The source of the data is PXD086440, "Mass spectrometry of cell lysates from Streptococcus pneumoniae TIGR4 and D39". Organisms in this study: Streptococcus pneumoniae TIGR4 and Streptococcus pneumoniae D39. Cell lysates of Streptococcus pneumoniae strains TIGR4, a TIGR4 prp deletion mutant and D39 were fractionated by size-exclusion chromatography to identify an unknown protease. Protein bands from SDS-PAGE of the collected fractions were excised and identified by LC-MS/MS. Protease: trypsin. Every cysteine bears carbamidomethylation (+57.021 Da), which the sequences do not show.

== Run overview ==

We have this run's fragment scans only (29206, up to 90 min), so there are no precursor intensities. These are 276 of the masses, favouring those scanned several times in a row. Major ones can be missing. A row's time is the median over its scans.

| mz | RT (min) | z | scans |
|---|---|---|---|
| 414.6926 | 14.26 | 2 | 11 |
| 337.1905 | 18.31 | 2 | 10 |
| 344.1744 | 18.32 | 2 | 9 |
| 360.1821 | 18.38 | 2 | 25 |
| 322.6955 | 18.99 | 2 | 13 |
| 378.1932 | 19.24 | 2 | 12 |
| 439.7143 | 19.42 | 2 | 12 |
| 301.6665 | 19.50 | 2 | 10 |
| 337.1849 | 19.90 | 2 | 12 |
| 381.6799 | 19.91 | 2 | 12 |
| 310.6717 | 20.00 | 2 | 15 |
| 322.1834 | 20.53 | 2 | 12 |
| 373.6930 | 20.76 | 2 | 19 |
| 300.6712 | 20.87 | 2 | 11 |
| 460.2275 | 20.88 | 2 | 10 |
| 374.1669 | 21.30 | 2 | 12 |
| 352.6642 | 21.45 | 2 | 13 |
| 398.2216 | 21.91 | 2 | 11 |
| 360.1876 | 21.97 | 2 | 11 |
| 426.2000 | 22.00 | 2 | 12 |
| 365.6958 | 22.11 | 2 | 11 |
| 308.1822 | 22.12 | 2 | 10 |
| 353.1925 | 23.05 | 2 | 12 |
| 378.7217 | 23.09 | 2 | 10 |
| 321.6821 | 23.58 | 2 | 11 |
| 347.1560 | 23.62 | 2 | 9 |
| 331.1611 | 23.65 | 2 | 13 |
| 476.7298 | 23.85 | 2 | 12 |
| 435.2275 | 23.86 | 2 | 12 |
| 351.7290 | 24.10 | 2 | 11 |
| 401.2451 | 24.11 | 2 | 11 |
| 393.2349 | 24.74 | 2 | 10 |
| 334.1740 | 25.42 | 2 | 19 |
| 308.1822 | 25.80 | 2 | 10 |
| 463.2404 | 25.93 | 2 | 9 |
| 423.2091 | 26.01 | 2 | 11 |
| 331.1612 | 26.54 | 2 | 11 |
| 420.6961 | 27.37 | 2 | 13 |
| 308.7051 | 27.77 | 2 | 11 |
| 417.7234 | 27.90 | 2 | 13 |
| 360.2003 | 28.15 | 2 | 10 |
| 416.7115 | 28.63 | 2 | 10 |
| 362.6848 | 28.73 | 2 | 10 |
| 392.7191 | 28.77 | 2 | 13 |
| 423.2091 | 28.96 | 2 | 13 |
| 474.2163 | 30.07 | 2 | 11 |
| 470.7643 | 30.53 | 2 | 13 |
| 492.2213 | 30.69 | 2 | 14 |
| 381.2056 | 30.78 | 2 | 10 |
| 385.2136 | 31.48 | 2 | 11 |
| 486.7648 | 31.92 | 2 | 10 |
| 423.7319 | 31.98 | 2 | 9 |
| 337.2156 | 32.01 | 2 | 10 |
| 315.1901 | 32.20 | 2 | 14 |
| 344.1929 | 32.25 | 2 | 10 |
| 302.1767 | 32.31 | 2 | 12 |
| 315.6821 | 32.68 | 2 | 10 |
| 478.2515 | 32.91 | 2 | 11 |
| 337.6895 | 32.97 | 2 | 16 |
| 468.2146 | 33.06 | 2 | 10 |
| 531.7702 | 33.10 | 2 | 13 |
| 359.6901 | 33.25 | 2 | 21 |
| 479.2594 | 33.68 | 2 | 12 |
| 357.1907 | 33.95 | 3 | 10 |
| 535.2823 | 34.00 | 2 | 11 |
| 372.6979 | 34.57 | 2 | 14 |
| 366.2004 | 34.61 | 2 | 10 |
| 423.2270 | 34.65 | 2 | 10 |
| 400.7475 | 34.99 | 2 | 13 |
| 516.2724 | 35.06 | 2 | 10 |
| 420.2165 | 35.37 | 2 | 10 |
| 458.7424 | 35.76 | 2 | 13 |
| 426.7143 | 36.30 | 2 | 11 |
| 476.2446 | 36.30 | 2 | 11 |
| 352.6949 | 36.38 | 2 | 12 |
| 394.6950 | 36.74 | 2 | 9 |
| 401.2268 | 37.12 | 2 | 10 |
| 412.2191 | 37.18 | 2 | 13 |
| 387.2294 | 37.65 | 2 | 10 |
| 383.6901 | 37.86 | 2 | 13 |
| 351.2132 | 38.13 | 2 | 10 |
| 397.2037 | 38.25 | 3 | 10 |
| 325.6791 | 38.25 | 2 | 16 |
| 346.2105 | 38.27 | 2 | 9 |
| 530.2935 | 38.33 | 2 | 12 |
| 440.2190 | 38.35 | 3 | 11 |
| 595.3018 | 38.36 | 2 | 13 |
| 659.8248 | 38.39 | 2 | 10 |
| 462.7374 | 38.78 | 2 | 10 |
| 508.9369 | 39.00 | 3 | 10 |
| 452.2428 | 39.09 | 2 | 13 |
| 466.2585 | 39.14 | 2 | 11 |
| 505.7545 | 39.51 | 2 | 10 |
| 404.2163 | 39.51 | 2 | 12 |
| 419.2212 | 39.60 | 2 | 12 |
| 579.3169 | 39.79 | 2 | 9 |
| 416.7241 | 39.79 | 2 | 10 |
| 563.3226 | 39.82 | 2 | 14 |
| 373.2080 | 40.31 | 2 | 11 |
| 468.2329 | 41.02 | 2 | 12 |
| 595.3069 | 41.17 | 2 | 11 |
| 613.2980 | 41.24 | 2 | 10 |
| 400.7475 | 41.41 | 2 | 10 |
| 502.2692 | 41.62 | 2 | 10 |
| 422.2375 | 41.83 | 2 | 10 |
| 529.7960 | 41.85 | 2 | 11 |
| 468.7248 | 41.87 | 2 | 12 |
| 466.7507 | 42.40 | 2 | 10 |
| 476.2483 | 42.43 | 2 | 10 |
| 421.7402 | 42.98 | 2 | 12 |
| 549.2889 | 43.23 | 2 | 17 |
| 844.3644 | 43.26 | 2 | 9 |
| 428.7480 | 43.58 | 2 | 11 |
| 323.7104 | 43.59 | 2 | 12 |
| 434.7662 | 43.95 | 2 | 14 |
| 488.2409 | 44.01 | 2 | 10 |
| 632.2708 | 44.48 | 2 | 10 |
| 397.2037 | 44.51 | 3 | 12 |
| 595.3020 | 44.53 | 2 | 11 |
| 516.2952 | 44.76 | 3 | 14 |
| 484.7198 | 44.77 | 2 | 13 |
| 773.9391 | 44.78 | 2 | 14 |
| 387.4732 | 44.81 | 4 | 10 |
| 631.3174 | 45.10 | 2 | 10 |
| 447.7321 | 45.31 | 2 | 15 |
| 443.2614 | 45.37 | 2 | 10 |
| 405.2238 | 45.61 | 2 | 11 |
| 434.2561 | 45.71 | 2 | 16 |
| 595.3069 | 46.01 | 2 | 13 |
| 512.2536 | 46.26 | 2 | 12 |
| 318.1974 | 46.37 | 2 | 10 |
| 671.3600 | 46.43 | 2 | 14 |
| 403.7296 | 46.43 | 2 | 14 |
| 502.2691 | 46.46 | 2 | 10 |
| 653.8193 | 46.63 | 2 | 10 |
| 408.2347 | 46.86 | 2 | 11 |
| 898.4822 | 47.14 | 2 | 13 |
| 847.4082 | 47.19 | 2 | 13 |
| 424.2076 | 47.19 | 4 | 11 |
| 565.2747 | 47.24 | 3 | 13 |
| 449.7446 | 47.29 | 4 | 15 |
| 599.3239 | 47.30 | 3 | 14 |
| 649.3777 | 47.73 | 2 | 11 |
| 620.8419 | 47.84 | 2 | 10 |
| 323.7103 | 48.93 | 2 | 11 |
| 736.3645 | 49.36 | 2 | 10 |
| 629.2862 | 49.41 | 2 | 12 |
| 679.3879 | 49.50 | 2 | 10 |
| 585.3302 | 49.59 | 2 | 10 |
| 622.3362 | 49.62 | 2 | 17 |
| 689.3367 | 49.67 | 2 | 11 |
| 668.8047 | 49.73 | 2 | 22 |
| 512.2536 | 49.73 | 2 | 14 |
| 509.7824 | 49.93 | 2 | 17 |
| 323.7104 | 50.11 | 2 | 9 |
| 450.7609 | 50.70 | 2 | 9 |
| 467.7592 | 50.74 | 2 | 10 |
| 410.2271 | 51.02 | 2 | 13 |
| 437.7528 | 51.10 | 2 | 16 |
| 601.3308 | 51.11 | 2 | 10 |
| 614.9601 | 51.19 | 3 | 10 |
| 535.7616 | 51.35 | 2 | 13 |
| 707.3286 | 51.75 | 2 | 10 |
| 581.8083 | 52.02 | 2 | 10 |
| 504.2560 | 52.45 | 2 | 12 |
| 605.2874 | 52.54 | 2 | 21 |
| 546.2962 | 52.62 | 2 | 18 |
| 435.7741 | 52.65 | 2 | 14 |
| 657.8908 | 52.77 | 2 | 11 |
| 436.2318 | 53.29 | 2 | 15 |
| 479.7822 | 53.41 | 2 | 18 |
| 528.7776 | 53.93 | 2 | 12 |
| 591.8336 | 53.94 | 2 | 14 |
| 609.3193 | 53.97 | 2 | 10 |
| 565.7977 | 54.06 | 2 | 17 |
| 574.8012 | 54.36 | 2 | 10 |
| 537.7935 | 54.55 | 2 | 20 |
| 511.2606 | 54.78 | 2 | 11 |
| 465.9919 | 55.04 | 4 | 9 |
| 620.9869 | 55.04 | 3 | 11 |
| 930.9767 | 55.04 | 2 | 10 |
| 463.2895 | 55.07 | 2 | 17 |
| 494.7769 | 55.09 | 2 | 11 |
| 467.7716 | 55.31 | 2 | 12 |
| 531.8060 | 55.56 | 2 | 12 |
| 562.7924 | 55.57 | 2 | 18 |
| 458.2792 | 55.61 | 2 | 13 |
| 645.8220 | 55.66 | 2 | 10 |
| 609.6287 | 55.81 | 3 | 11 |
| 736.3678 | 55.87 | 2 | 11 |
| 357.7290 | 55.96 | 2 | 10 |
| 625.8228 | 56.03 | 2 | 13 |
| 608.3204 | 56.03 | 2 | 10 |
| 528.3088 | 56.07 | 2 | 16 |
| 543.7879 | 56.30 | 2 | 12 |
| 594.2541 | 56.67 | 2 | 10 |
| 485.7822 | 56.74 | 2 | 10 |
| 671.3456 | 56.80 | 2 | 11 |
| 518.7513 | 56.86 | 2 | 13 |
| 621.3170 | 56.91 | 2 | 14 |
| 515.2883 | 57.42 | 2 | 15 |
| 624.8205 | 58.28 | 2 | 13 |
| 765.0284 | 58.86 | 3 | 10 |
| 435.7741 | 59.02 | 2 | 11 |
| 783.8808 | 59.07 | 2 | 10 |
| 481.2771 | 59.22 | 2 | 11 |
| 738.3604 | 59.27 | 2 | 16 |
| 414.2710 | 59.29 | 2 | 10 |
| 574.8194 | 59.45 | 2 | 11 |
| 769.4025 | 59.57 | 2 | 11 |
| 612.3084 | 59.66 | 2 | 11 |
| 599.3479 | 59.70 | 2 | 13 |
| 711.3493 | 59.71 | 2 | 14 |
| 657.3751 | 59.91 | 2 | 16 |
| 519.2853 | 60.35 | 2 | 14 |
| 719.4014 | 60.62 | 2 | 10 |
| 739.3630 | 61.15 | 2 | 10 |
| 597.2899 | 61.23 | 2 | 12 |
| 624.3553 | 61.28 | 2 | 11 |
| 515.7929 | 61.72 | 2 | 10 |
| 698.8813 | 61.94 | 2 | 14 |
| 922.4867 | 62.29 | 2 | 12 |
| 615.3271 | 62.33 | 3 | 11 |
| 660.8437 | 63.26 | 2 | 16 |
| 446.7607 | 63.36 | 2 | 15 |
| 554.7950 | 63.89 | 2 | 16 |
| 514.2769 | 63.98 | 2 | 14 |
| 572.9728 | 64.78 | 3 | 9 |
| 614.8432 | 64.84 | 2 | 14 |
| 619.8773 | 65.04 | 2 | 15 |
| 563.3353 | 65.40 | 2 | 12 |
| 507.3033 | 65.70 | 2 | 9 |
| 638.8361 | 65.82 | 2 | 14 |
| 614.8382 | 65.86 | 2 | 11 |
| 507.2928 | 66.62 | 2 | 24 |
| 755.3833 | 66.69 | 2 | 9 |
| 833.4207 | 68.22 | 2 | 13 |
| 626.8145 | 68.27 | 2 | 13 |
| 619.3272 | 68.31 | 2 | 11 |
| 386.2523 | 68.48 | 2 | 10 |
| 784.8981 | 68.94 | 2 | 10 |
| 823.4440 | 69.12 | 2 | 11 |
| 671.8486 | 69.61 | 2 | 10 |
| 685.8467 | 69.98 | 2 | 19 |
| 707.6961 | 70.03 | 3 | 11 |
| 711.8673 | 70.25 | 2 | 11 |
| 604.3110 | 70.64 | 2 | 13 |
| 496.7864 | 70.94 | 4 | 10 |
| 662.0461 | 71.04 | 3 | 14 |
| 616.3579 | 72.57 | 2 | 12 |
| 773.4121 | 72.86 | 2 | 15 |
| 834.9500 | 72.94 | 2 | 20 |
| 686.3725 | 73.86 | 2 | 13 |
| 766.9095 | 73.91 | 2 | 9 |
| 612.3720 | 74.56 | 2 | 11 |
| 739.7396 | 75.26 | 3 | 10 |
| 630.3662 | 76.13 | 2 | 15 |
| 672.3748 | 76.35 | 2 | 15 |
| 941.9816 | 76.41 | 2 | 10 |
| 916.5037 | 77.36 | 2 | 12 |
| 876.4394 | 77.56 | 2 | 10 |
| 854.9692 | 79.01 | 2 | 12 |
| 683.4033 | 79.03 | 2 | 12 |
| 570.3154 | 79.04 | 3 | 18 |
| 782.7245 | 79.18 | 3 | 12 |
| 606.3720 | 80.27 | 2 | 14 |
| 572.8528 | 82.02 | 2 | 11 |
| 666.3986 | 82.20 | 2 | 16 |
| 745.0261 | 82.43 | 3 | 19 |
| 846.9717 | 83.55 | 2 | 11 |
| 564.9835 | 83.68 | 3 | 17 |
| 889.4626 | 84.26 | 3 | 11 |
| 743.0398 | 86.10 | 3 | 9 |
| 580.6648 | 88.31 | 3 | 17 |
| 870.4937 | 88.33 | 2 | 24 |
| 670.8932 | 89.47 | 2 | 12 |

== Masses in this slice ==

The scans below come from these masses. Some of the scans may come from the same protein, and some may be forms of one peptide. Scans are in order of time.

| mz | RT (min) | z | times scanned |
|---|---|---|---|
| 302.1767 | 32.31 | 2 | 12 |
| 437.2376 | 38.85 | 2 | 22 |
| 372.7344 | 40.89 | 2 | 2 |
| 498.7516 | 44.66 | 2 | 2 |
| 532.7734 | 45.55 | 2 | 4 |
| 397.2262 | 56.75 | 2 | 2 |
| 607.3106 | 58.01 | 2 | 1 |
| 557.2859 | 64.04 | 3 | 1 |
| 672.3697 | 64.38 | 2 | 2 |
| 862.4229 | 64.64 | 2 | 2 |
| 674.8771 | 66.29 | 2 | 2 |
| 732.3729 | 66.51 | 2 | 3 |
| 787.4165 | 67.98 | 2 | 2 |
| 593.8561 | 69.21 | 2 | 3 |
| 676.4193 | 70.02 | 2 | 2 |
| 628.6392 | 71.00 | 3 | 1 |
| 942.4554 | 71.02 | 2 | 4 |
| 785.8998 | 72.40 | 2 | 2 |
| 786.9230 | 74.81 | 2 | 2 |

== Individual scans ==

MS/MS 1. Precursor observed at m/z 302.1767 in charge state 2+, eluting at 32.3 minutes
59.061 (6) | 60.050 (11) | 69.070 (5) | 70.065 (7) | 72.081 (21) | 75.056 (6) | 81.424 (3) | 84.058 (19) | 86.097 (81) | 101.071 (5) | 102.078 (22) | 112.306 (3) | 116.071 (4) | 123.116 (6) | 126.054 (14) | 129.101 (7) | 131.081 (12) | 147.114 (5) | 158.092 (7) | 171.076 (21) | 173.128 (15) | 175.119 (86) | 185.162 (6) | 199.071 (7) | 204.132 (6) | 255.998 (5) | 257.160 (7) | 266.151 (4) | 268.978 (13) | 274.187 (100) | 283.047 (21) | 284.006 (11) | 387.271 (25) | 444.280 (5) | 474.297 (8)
ID: none found

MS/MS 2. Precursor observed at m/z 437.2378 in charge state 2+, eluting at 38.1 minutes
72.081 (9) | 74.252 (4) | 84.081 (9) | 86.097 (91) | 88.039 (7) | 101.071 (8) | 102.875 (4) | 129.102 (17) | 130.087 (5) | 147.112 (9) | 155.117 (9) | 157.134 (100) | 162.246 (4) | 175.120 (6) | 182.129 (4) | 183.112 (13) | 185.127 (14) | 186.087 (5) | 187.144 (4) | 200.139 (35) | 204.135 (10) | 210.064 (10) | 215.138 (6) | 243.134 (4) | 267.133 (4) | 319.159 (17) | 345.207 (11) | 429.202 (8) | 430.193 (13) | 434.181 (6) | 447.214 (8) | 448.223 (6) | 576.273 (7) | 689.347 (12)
ID: AILEQGDK - high, 90% or AIIEQGDK - very low, 10%
Mass alone cannot separate the I and L versions.
Interpreted peaks, assuming the first: 157.134 a2 | 86.097 immonium L/I | 319.159 y3 | 129.102 y1-H2O | 185.127 b2 | 430.193 y4-NH3 | 689.347 y6 | 84.081 immonium K-NH3 | 147.112 y1 | 447.214 y4 | 429.202 y4-H2O | 101.071 immonium Q | 576.273 y5 | 88.039 immonium D | 215.138 internal LE-CO | 130.087 y1-NH3 | 186.087 internal QG | 243.134 internal LE

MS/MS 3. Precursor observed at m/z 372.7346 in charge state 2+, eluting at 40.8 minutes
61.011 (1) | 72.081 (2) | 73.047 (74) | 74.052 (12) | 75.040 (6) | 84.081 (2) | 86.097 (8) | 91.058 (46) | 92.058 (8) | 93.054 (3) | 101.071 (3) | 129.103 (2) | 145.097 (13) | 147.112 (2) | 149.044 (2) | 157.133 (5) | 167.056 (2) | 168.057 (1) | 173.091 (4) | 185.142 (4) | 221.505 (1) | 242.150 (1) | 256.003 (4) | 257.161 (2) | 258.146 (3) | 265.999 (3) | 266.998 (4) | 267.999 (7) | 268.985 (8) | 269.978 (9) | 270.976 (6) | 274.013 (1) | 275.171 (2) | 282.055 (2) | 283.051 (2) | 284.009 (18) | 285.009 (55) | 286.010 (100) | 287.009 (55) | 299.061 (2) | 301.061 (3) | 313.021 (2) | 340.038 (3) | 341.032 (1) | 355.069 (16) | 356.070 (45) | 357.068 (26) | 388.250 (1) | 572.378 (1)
ID: TAALLQK - high, 90%
Interpreted peaks: 145.097 a2 | 86.097 immonium L/I | 173.091 b2 | 101.071 immonium Q | 258.146 y2-NH3 | 84.081 immonium K-NH3 | 147.112 y1 | 129.103 y1-H2O | 275.171 y2 | 257.161 y2-H2O | 388.250 y3 | 572.378 y5

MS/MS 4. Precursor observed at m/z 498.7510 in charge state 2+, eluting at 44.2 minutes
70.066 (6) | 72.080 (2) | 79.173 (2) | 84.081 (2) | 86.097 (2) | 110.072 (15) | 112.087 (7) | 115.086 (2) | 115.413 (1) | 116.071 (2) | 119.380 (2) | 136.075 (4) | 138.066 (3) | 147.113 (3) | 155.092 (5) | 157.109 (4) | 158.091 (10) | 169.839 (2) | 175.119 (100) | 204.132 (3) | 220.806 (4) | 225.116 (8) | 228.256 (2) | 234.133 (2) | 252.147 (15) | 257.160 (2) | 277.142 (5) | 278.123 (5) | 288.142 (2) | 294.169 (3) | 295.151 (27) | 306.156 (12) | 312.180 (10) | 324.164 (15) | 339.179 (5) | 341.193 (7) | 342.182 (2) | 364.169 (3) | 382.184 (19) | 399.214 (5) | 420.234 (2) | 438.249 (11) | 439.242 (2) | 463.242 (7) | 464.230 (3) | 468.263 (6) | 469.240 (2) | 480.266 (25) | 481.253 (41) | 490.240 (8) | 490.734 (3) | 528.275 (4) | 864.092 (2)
ID: RLEEYMR - low, 40%
Interpreted peaks: 175.119 y1 | 306.156 y2 | 158.091 y1-NH3 | 490.240 parent-NH3^2 | 112.087 immonium R-NH3 | 157.109 y1-H2O | 136.075 immonium Y | 528.275 b4 | 86.097 immonium L/I

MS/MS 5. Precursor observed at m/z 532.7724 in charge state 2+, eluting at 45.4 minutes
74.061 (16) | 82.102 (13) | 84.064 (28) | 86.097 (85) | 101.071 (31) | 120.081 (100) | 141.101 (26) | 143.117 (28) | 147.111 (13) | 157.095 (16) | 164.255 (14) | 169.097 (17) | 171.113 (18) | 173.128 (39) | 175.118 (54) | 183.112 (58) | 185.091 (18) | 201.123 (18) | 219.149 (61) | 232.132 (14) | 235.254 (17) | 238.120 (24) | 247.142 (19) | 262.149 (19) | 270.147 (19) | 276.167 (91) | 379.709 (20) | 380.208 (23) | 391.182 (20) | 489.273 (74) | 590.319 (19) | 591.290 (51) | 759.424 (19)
ID: none found

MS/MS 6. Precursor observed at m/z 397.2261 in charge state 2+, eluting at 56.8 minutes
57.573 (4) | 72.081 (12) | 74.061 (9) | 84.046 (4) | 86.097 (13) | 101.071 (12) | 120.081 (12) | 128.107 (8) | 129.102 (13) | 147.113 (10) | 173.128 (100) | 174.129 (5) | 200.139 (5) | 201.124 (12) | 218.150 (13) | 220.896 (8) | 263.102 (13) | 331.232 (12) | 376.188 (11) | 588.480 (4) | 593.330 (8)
ID: TVFDLAK - high, 95%
Interpreted peaks: 173.128 a2 | 263.102 internal FD | 86.097 immonium L/I | 218.150 y2 | 129.102 y1-H2O | 201.124 b2 | 120.081 immonium F | 72.081 immonium V | 331.232 y3 | 376.188 internal FDL | 147.113 y1 | 74.061 a1 | 593.330 y5 | 200.139 y2-H2O

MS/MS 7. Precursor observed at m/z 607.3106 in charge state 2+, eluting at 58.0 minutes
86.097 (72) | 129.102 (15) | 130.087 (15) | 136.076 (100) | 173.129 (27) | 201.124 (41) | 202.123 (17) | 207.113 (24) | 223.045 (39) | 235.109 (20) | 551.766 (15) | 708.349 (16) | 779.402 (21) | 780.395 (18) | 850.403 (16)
ID: LSYAASMETIK - high, 90%
Interpreted peaks: 136.076 immonium Y | 86.097 immonium L/I | 201.124 b2 | 173.129 a2 | 207.113 internal YA-CO | 779.402 y7 | 235.109 internal YA | 708.349 y6 | 130.087 y1-NH3 | 129.102 y1-H2O

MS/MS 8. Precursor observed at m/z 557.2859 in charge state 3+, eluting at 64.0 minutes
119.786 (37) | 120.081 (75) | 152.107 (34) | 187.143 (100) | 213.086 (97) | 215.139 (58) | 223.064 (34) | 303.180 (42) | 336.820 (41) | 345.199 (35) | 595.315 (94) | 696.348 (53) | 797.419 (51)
ID: LTLGEPDFTTPDHVK - low, 60%
Interpreted peaks: 187.143 a2 | 213.086 internal PD | 595.315 y5 | 120.081 immonium F | 215.139 b2 | 797.419 y7

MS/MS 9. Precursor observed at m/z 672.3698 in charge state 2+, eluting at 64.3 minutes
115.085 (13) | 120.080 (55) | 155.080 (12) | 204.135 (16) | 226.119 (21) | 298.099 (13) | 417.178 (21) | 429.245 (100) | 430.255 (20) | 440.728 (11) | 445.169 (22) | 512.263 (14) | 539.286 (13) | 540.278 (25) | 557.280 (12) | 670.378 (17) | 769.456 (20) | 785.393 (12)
ID: QADFLVIQPQGK - high, 90%
Interpreted peaks: 429.245 y4 | 120.080 immonium F | 540.278 y5-NH3 | 445.169 b4-NH3 | 226.119 internal QP | 769.456 y7 | 670.378 y6 | 204.135 y2 | 298.099 b3-NH3 | 557.280 b5-H2O

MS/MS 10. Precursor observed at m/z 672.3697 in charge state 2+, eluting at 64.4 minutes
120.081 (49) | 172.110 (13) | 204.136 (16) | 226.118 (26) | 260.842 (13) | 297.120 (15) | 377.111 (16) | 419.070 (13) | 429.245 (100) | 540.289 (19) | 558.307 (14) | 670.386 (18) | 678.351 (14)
The same precursor as scan 9 and at about the same time. Recurring here: that scan's y2, y4 and y6.
ID: QADFLVIQPQGK - high, 90%
Interpreted peaks: 429.245 y4 | 120.081 immonium F | 226.118 internal QP | 670.386 y6 | 204.136 y2 | 297.120 b3-H2O | 172.110 a2

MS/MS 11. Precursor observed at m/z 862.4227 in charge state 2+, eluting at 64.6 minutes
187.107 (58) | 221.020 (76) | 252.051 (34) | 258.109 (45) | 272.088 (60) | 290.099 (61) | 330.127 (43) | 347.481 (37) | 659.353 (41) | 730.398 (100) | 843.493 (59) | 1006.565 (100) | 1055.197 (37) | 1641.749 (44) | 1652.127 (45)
ID: SSDVDDVYIAGEQVVK - high, 90%
Interpreted peaks: 1006.565 y9 | 730.398 y7 | 290.099 b3 | 272.088 b3-H2O | 843.493 y8 | 258.109 internal EQ | 330.127 internal DVD

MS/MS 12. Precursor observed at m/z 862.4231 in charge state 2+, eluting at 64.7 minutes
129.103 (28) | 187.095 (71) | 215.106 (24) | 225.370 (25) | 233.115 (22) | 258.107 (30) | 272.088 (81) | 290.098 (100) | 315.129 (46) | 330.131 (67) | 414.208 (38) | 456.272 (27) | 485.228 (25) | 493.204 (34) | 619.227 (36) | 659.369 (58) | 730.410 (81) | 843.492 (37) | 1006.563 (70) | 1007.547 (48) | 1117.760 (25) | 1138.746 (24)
The same precursor as scan 11 and at about the same time. Recurring here: that scan's b3, y7, y8 and y9.
ID: SSDVDDVYIAGEQVVK - high, 90%
Interpreted peaks: 290.098 b3 | 730.410 y7 | 272.088 b3-H2O | 1006.563 y9 | 330.131 internal DVD | 659.369 y6 | 315.129 internal GEQ | 843.492 y8 | 619.227 b6 | 258.107 internal EQ | 129.103 y1-H2O

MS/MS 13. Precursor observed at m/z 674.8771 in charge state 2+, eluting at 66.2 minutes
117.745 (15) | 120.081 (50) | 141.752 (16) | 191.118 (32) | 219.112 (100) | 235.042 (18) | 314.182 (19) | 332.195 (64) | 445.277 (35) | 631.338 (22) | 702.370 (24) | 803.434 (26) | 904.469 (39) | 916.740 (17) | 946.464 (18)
ID: FAILTTAGEIQGK - very high, 99%
Interpreted peaks: 219.112 b2 | 332.195 b3 | 120.081 immonium F | 904.469 b9 | 445.277 b4 | 191.118 a2 | 803.434 y8 | 702.370 y7 | 631.338 y6 | 314.182 b3-H2O

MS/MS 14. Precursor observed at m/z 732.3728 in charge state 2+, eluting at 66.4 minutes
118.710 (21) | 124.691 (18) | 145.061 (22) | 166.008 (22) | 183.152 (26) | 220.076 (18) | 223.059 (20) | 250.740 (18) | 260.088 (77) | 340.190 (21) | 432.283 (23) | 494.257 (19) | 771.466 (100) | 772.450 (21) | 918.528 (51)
ID: SGDASQFPIETALK - high, 90%
Interpreted peaks: 771.466 y7 | 260.088 b3 | 918.528 y8 | 432.283 y4 | 145.061 b2 | 340.190 internal PIE

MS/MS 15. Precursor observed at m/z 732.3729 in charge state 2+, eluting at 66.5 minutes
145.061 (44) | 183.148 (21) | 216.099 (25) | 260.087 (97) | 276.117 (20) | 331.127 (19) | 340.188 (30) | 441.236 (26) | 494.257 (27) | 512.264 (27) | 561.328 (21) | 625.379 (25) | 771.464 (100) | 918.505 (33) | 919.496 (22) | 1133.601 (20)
Same precursor as scan 14 and at about the same time. Shared peaks include scan 14's b2, b3 and y7.
ID: SGDASQFPIETALK - high, 90%
Interpreted peaks: 771.464 y7 | 260.087 b3 | 145.061 b2 | 340.188 internal PIE | 441.236 internal PIET | 216.099 internal SQ | 561.328 y5 | 1133.601 y10 | 331.127 b4

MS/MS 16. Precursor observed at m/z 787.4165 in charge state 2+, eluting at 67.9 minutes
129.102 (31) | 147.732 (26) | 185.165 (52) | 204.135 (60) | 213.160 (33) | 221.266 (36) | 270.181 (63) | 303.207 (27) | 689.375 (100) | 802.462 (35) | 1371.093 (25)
ID: VLGMENQIGSLEVGK - high, 90%
Interpreted peaks: 689.375 y7 | 270.181 b3 | 204.135 y2 | 185.165 a2 | 802.462 y8 | 213.160 b2 | 129.102 y1-H2O | 303.207 y3

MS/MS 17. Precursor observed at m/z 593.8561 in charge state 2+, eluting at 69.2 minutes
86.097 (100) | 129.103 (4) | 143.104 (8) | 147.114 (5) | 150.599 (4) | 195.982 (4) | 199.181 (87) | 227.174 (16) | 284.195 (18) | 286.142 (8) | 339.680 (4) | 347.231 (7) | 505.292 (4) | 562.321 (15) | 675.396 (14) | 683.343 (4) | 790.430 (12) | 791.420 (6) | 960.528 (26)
ID: IIGIDLGGTSIK - very high, 99%
Interpreted peaks: 86.097 immonium L/I | 199.181 a2 | 960.528 y10 | 284.195 b3 | 227.174 b2 | 562.321 y6 | 675.396 y7 | 790.430 y8 | 347.231 y3 | 147.114 y1 | 129.103 y1-H2O | 505.292 y5

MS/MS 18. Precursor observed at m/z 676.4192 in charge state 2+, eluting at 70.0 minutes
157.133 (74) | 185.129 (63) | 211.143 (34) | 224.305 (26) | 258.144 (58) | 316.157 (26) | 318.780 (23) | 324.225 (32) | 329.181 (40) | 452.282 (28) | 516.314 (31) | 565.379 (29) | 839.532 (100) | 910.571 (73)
ID: LASGIAPIIQLQK - low, 45% or LASGIAPIIQIQK - low, 45%
Mass alone cannot separate the I and L versions.
Interpreted peaks, assuming the first: 839.532 y7 | 157.133 a2 | 910.571 y8 | 185.129 b2 | 258.144 y2-NH3 | 329.181 b4 | 211.143 internal PI | 324.225 internal PII | 516.314 y4

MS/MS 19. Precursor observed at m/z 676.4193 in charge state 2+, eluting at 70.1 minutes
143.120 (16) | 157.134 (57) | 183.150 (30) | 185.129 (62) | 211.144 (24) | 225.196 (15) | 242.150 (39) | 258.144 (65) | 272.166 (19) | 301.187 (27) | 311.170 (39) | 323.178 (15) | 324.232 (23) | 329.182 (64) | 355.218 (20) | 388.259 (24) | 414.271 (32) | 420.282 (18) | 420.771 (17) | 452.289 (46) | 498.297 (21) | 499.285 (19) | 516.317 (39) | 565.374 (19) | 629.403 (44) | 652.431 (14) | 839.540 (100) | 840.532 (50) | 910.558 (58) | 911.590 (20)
ID: LASGIAPIIQLQK - low, 50% or LASGIAPIIQIQK - low, 50%
Mass alone cannot separate the I and L versions.
Interpreted peaks, assuming the first: 839.540 y7 | 258.144 y2-NH3 | 329.182 b4 | 185.129 b2 | 910.558 y8 | 157.134 a2 | 452.289 internal PIIQ | 629.403 y5 | 311.170 b4-H2O | 516.317 y4 | 242.150 internal IQ | 183.150 internal PI-CO | 301.187 a4 | 388.259 y3 | 211.144 internal PI | 324.232 internal PII | 272.166 b3 | 499.285 y4-NH3 | 565.374 internal PIIQL | 420.282 y7^2

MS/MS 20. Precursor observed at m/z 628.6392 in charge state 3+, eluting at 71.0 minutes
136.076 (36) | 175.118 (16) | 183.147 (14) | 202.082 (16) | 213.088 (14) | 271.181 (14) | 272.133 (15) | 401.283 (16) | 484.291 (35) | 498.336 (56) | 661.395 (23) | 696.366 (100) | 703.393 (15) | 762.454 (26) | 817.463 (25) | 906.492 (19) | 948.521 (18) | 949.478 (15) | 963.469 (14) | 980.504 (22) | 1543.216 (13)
ID: SNETVEFEGETYPLIR - high, 90%
Interpreted peaks: 498.336 y4 | 136.076 immonium Y | 762.454 y6 | 661.395 y5 | 948.521 y8 | 401.283 y3 | 175.118 y1 | 202.082 b2 | 271.181 y2-NH3

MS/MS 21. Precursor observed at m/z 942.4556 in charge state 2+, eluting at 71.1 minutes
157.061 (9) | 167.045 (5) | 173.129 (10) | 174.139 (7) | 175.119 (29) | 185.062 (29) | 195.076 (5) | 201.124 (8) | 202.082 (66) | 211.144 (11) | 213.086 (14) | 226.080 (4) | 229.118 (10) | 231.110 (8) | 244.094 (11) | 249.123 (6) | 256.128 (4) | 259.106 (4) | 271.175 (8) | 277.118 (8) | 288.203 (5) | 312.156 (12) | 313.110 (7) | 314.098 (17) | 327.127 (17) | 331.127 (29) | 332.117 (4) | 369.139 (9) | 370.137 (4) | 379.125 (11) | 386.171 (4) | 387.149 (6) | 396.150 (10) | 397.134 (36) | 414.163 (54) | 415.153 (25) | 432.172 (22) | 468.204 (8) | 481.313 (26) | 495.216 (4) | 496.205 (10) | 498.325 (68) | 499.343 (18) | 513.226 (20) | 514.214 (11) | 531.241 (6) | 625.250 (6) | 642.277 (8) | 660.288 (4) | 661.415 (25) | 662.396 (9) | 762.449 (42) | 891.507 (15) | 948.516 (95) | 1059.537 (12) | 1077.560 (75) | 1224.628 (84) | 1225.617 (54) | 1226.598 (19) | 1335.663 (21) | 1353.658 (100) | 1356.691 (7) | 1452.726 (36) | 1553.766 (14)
Same neutral mass as scan 20, at another charge and at about the same time. The peaks in common include that scan's b2, y1, y6 and y8.
ID: SNETVEFEGETYPLIR - very high, 99%
Interpreted peaks: 1353.658 y11 | 948.516 y8 | 1224.628 y10 | 1077.560 y9 | 202.082 b2 | 414.163 b4-H2O | 762.449 y6 | 1452.726 y12 | 175.119 y1 | 331.127 b3 | 481.313 y4-NH3 | 432.172 b4 | 1335.663 y11-H2O | 513.226 b5-H2O | 314.098 b3-NH3 | 1553.766 y13 | 1059.537 y9-H2O | 514.214 b5-NH3 | 244.094 internal NE | 211.144 internal PL | 173.129 internal TV-CO | 229.118 internal VE | 277.118 internal EF | 271.175 y2-NH3 | 201.124 internal TV | 642.277 b6-H2O | 313.110 b3-H2O | 249.123 internal EF-CO | 531.241 b5 | 288.203 y2 | 660.288 b6 | 259.106 internal EF-H2O

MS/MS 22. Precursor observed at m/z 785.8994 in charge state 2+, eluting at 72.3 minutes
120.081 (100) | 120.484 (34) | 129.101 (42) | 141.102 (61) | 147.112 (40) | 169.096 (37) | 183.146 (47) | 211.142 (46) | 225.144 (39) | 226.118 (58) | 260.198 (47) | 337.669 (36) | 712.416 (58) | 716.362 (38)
ID: IPAGYNQDSFAFLK - high, 90%
Interpreted peaks: 120.081 immonium F | 141.102 internal PA-CO | 712.416 y6 | 226.118 internal PAG | 260.198 y2 | 183.146 a2 | 211.142 b2 | 129.101 y1-H2O | 147.112 y1 | 169.096 internal PA

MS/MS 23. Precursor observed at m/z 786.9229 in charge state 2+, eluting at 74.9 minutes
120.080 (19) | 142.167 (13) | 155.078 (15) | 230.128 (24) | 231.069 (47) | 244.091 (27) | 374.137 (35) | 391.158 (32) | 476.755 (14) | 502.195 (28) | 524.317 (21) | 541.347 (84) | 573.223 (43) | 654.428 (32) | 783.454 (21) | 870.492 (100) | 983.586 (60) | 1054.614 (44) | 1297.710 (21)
ID: QFDQAISEIPGVLR - very high, 99%
Interpreted peaks: 870.492 y8 | 541.347 y5 | 983.586 y9 | 1054.614 y10 | 573.223 b5-NH3 | 374.137 b3-NH3 | 391.158 b3 | 654.428 y6 | 502.195 b4-NH3 | 244.091 internal DQ | 524.317 y5-NH3 | 1297.710 y12 | 120.080 immonium F

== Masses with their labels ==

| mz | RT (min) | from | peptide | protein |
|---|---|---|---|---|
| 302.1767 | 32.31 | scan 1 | no label | - |
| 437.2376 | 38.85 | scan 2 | AILEQGDK | araT |
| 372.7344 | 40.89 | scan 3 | TAALLQK | Amidohydrolase family protein (A0A0H2UQG0) |
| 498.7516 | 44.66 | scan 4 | RLEEYMR (only a guess) | araT, if the peptide is right |
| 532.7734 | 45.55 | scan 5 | no label | - |
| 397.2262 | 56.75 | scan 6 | TVFDLAK | gki |
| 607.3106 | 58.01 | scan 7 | LSYAASMETIK | araT |
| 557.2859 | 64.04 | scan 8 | LTLGEPDFTTPDHVK (uncertain) | araT, if the peptide is right |
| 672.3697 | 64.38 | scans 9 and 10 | QADFLVIQPQGK | Amidohydrolase family protein (A0A0H2UQG0) |
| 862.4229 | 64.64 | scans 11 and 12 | SSDVDDVYIAGEQVVK | Amidohydrolase family protein (A0A0H2UQG0) |
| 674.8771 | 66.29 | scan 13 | FAILTTAGEIQGK | gki |
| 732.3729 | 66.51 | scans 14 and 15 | SGDASQFPIETALK | Amidohydrolase family protein (A0A0H2UQG0) |
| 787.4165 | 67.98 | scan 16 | VLGMENQIGSLEVGK | Amidohydrolase family protein (A0A0H2UQG0) |
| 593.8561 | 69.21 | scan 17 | IIGIDLGGTSIK | gki |
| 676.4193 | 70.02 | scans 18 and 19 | LASGIAPIIQLQK (I or L uncertain) | Amidohydrolase family protein (A0A0H2UQG0) |
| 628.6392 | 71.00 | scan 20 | SNETVEFEGETYPLIR | rpmE2 |
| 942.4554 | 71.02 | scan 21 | SNETVEFEGETYPLIR | rpmE2 |
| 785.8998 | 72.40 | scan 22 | IPAGYNQDSFAFLK | araT |
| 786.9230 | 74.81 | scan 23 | QFDQAISEIPGVLR | a variant or close relative of araT |

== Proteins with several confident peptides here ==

- Scans 2, 7, 22 and 23: 4 peptides of Aminotransferase (araT, A0A0H2ZP06) or of its close relatives. Scans 4 and 8 may belong here too.
- Scans 3, 9, 10, 11, 12, 14, 15, 16, 18 and 19: 6 peptides of Amidohydrolase family protein (SP_1356, A0A0H2UQG0). These scans cover residues 281-293, 319-325, 328-341, 350-376 and 395-410 of its 419 residues.
- Scans 6, 13 and 17: 3 peptides of Glucokinase (gki, A0A0H2ZPW6). These scans cover residues 5-29 and 225-231 of its 319 residues.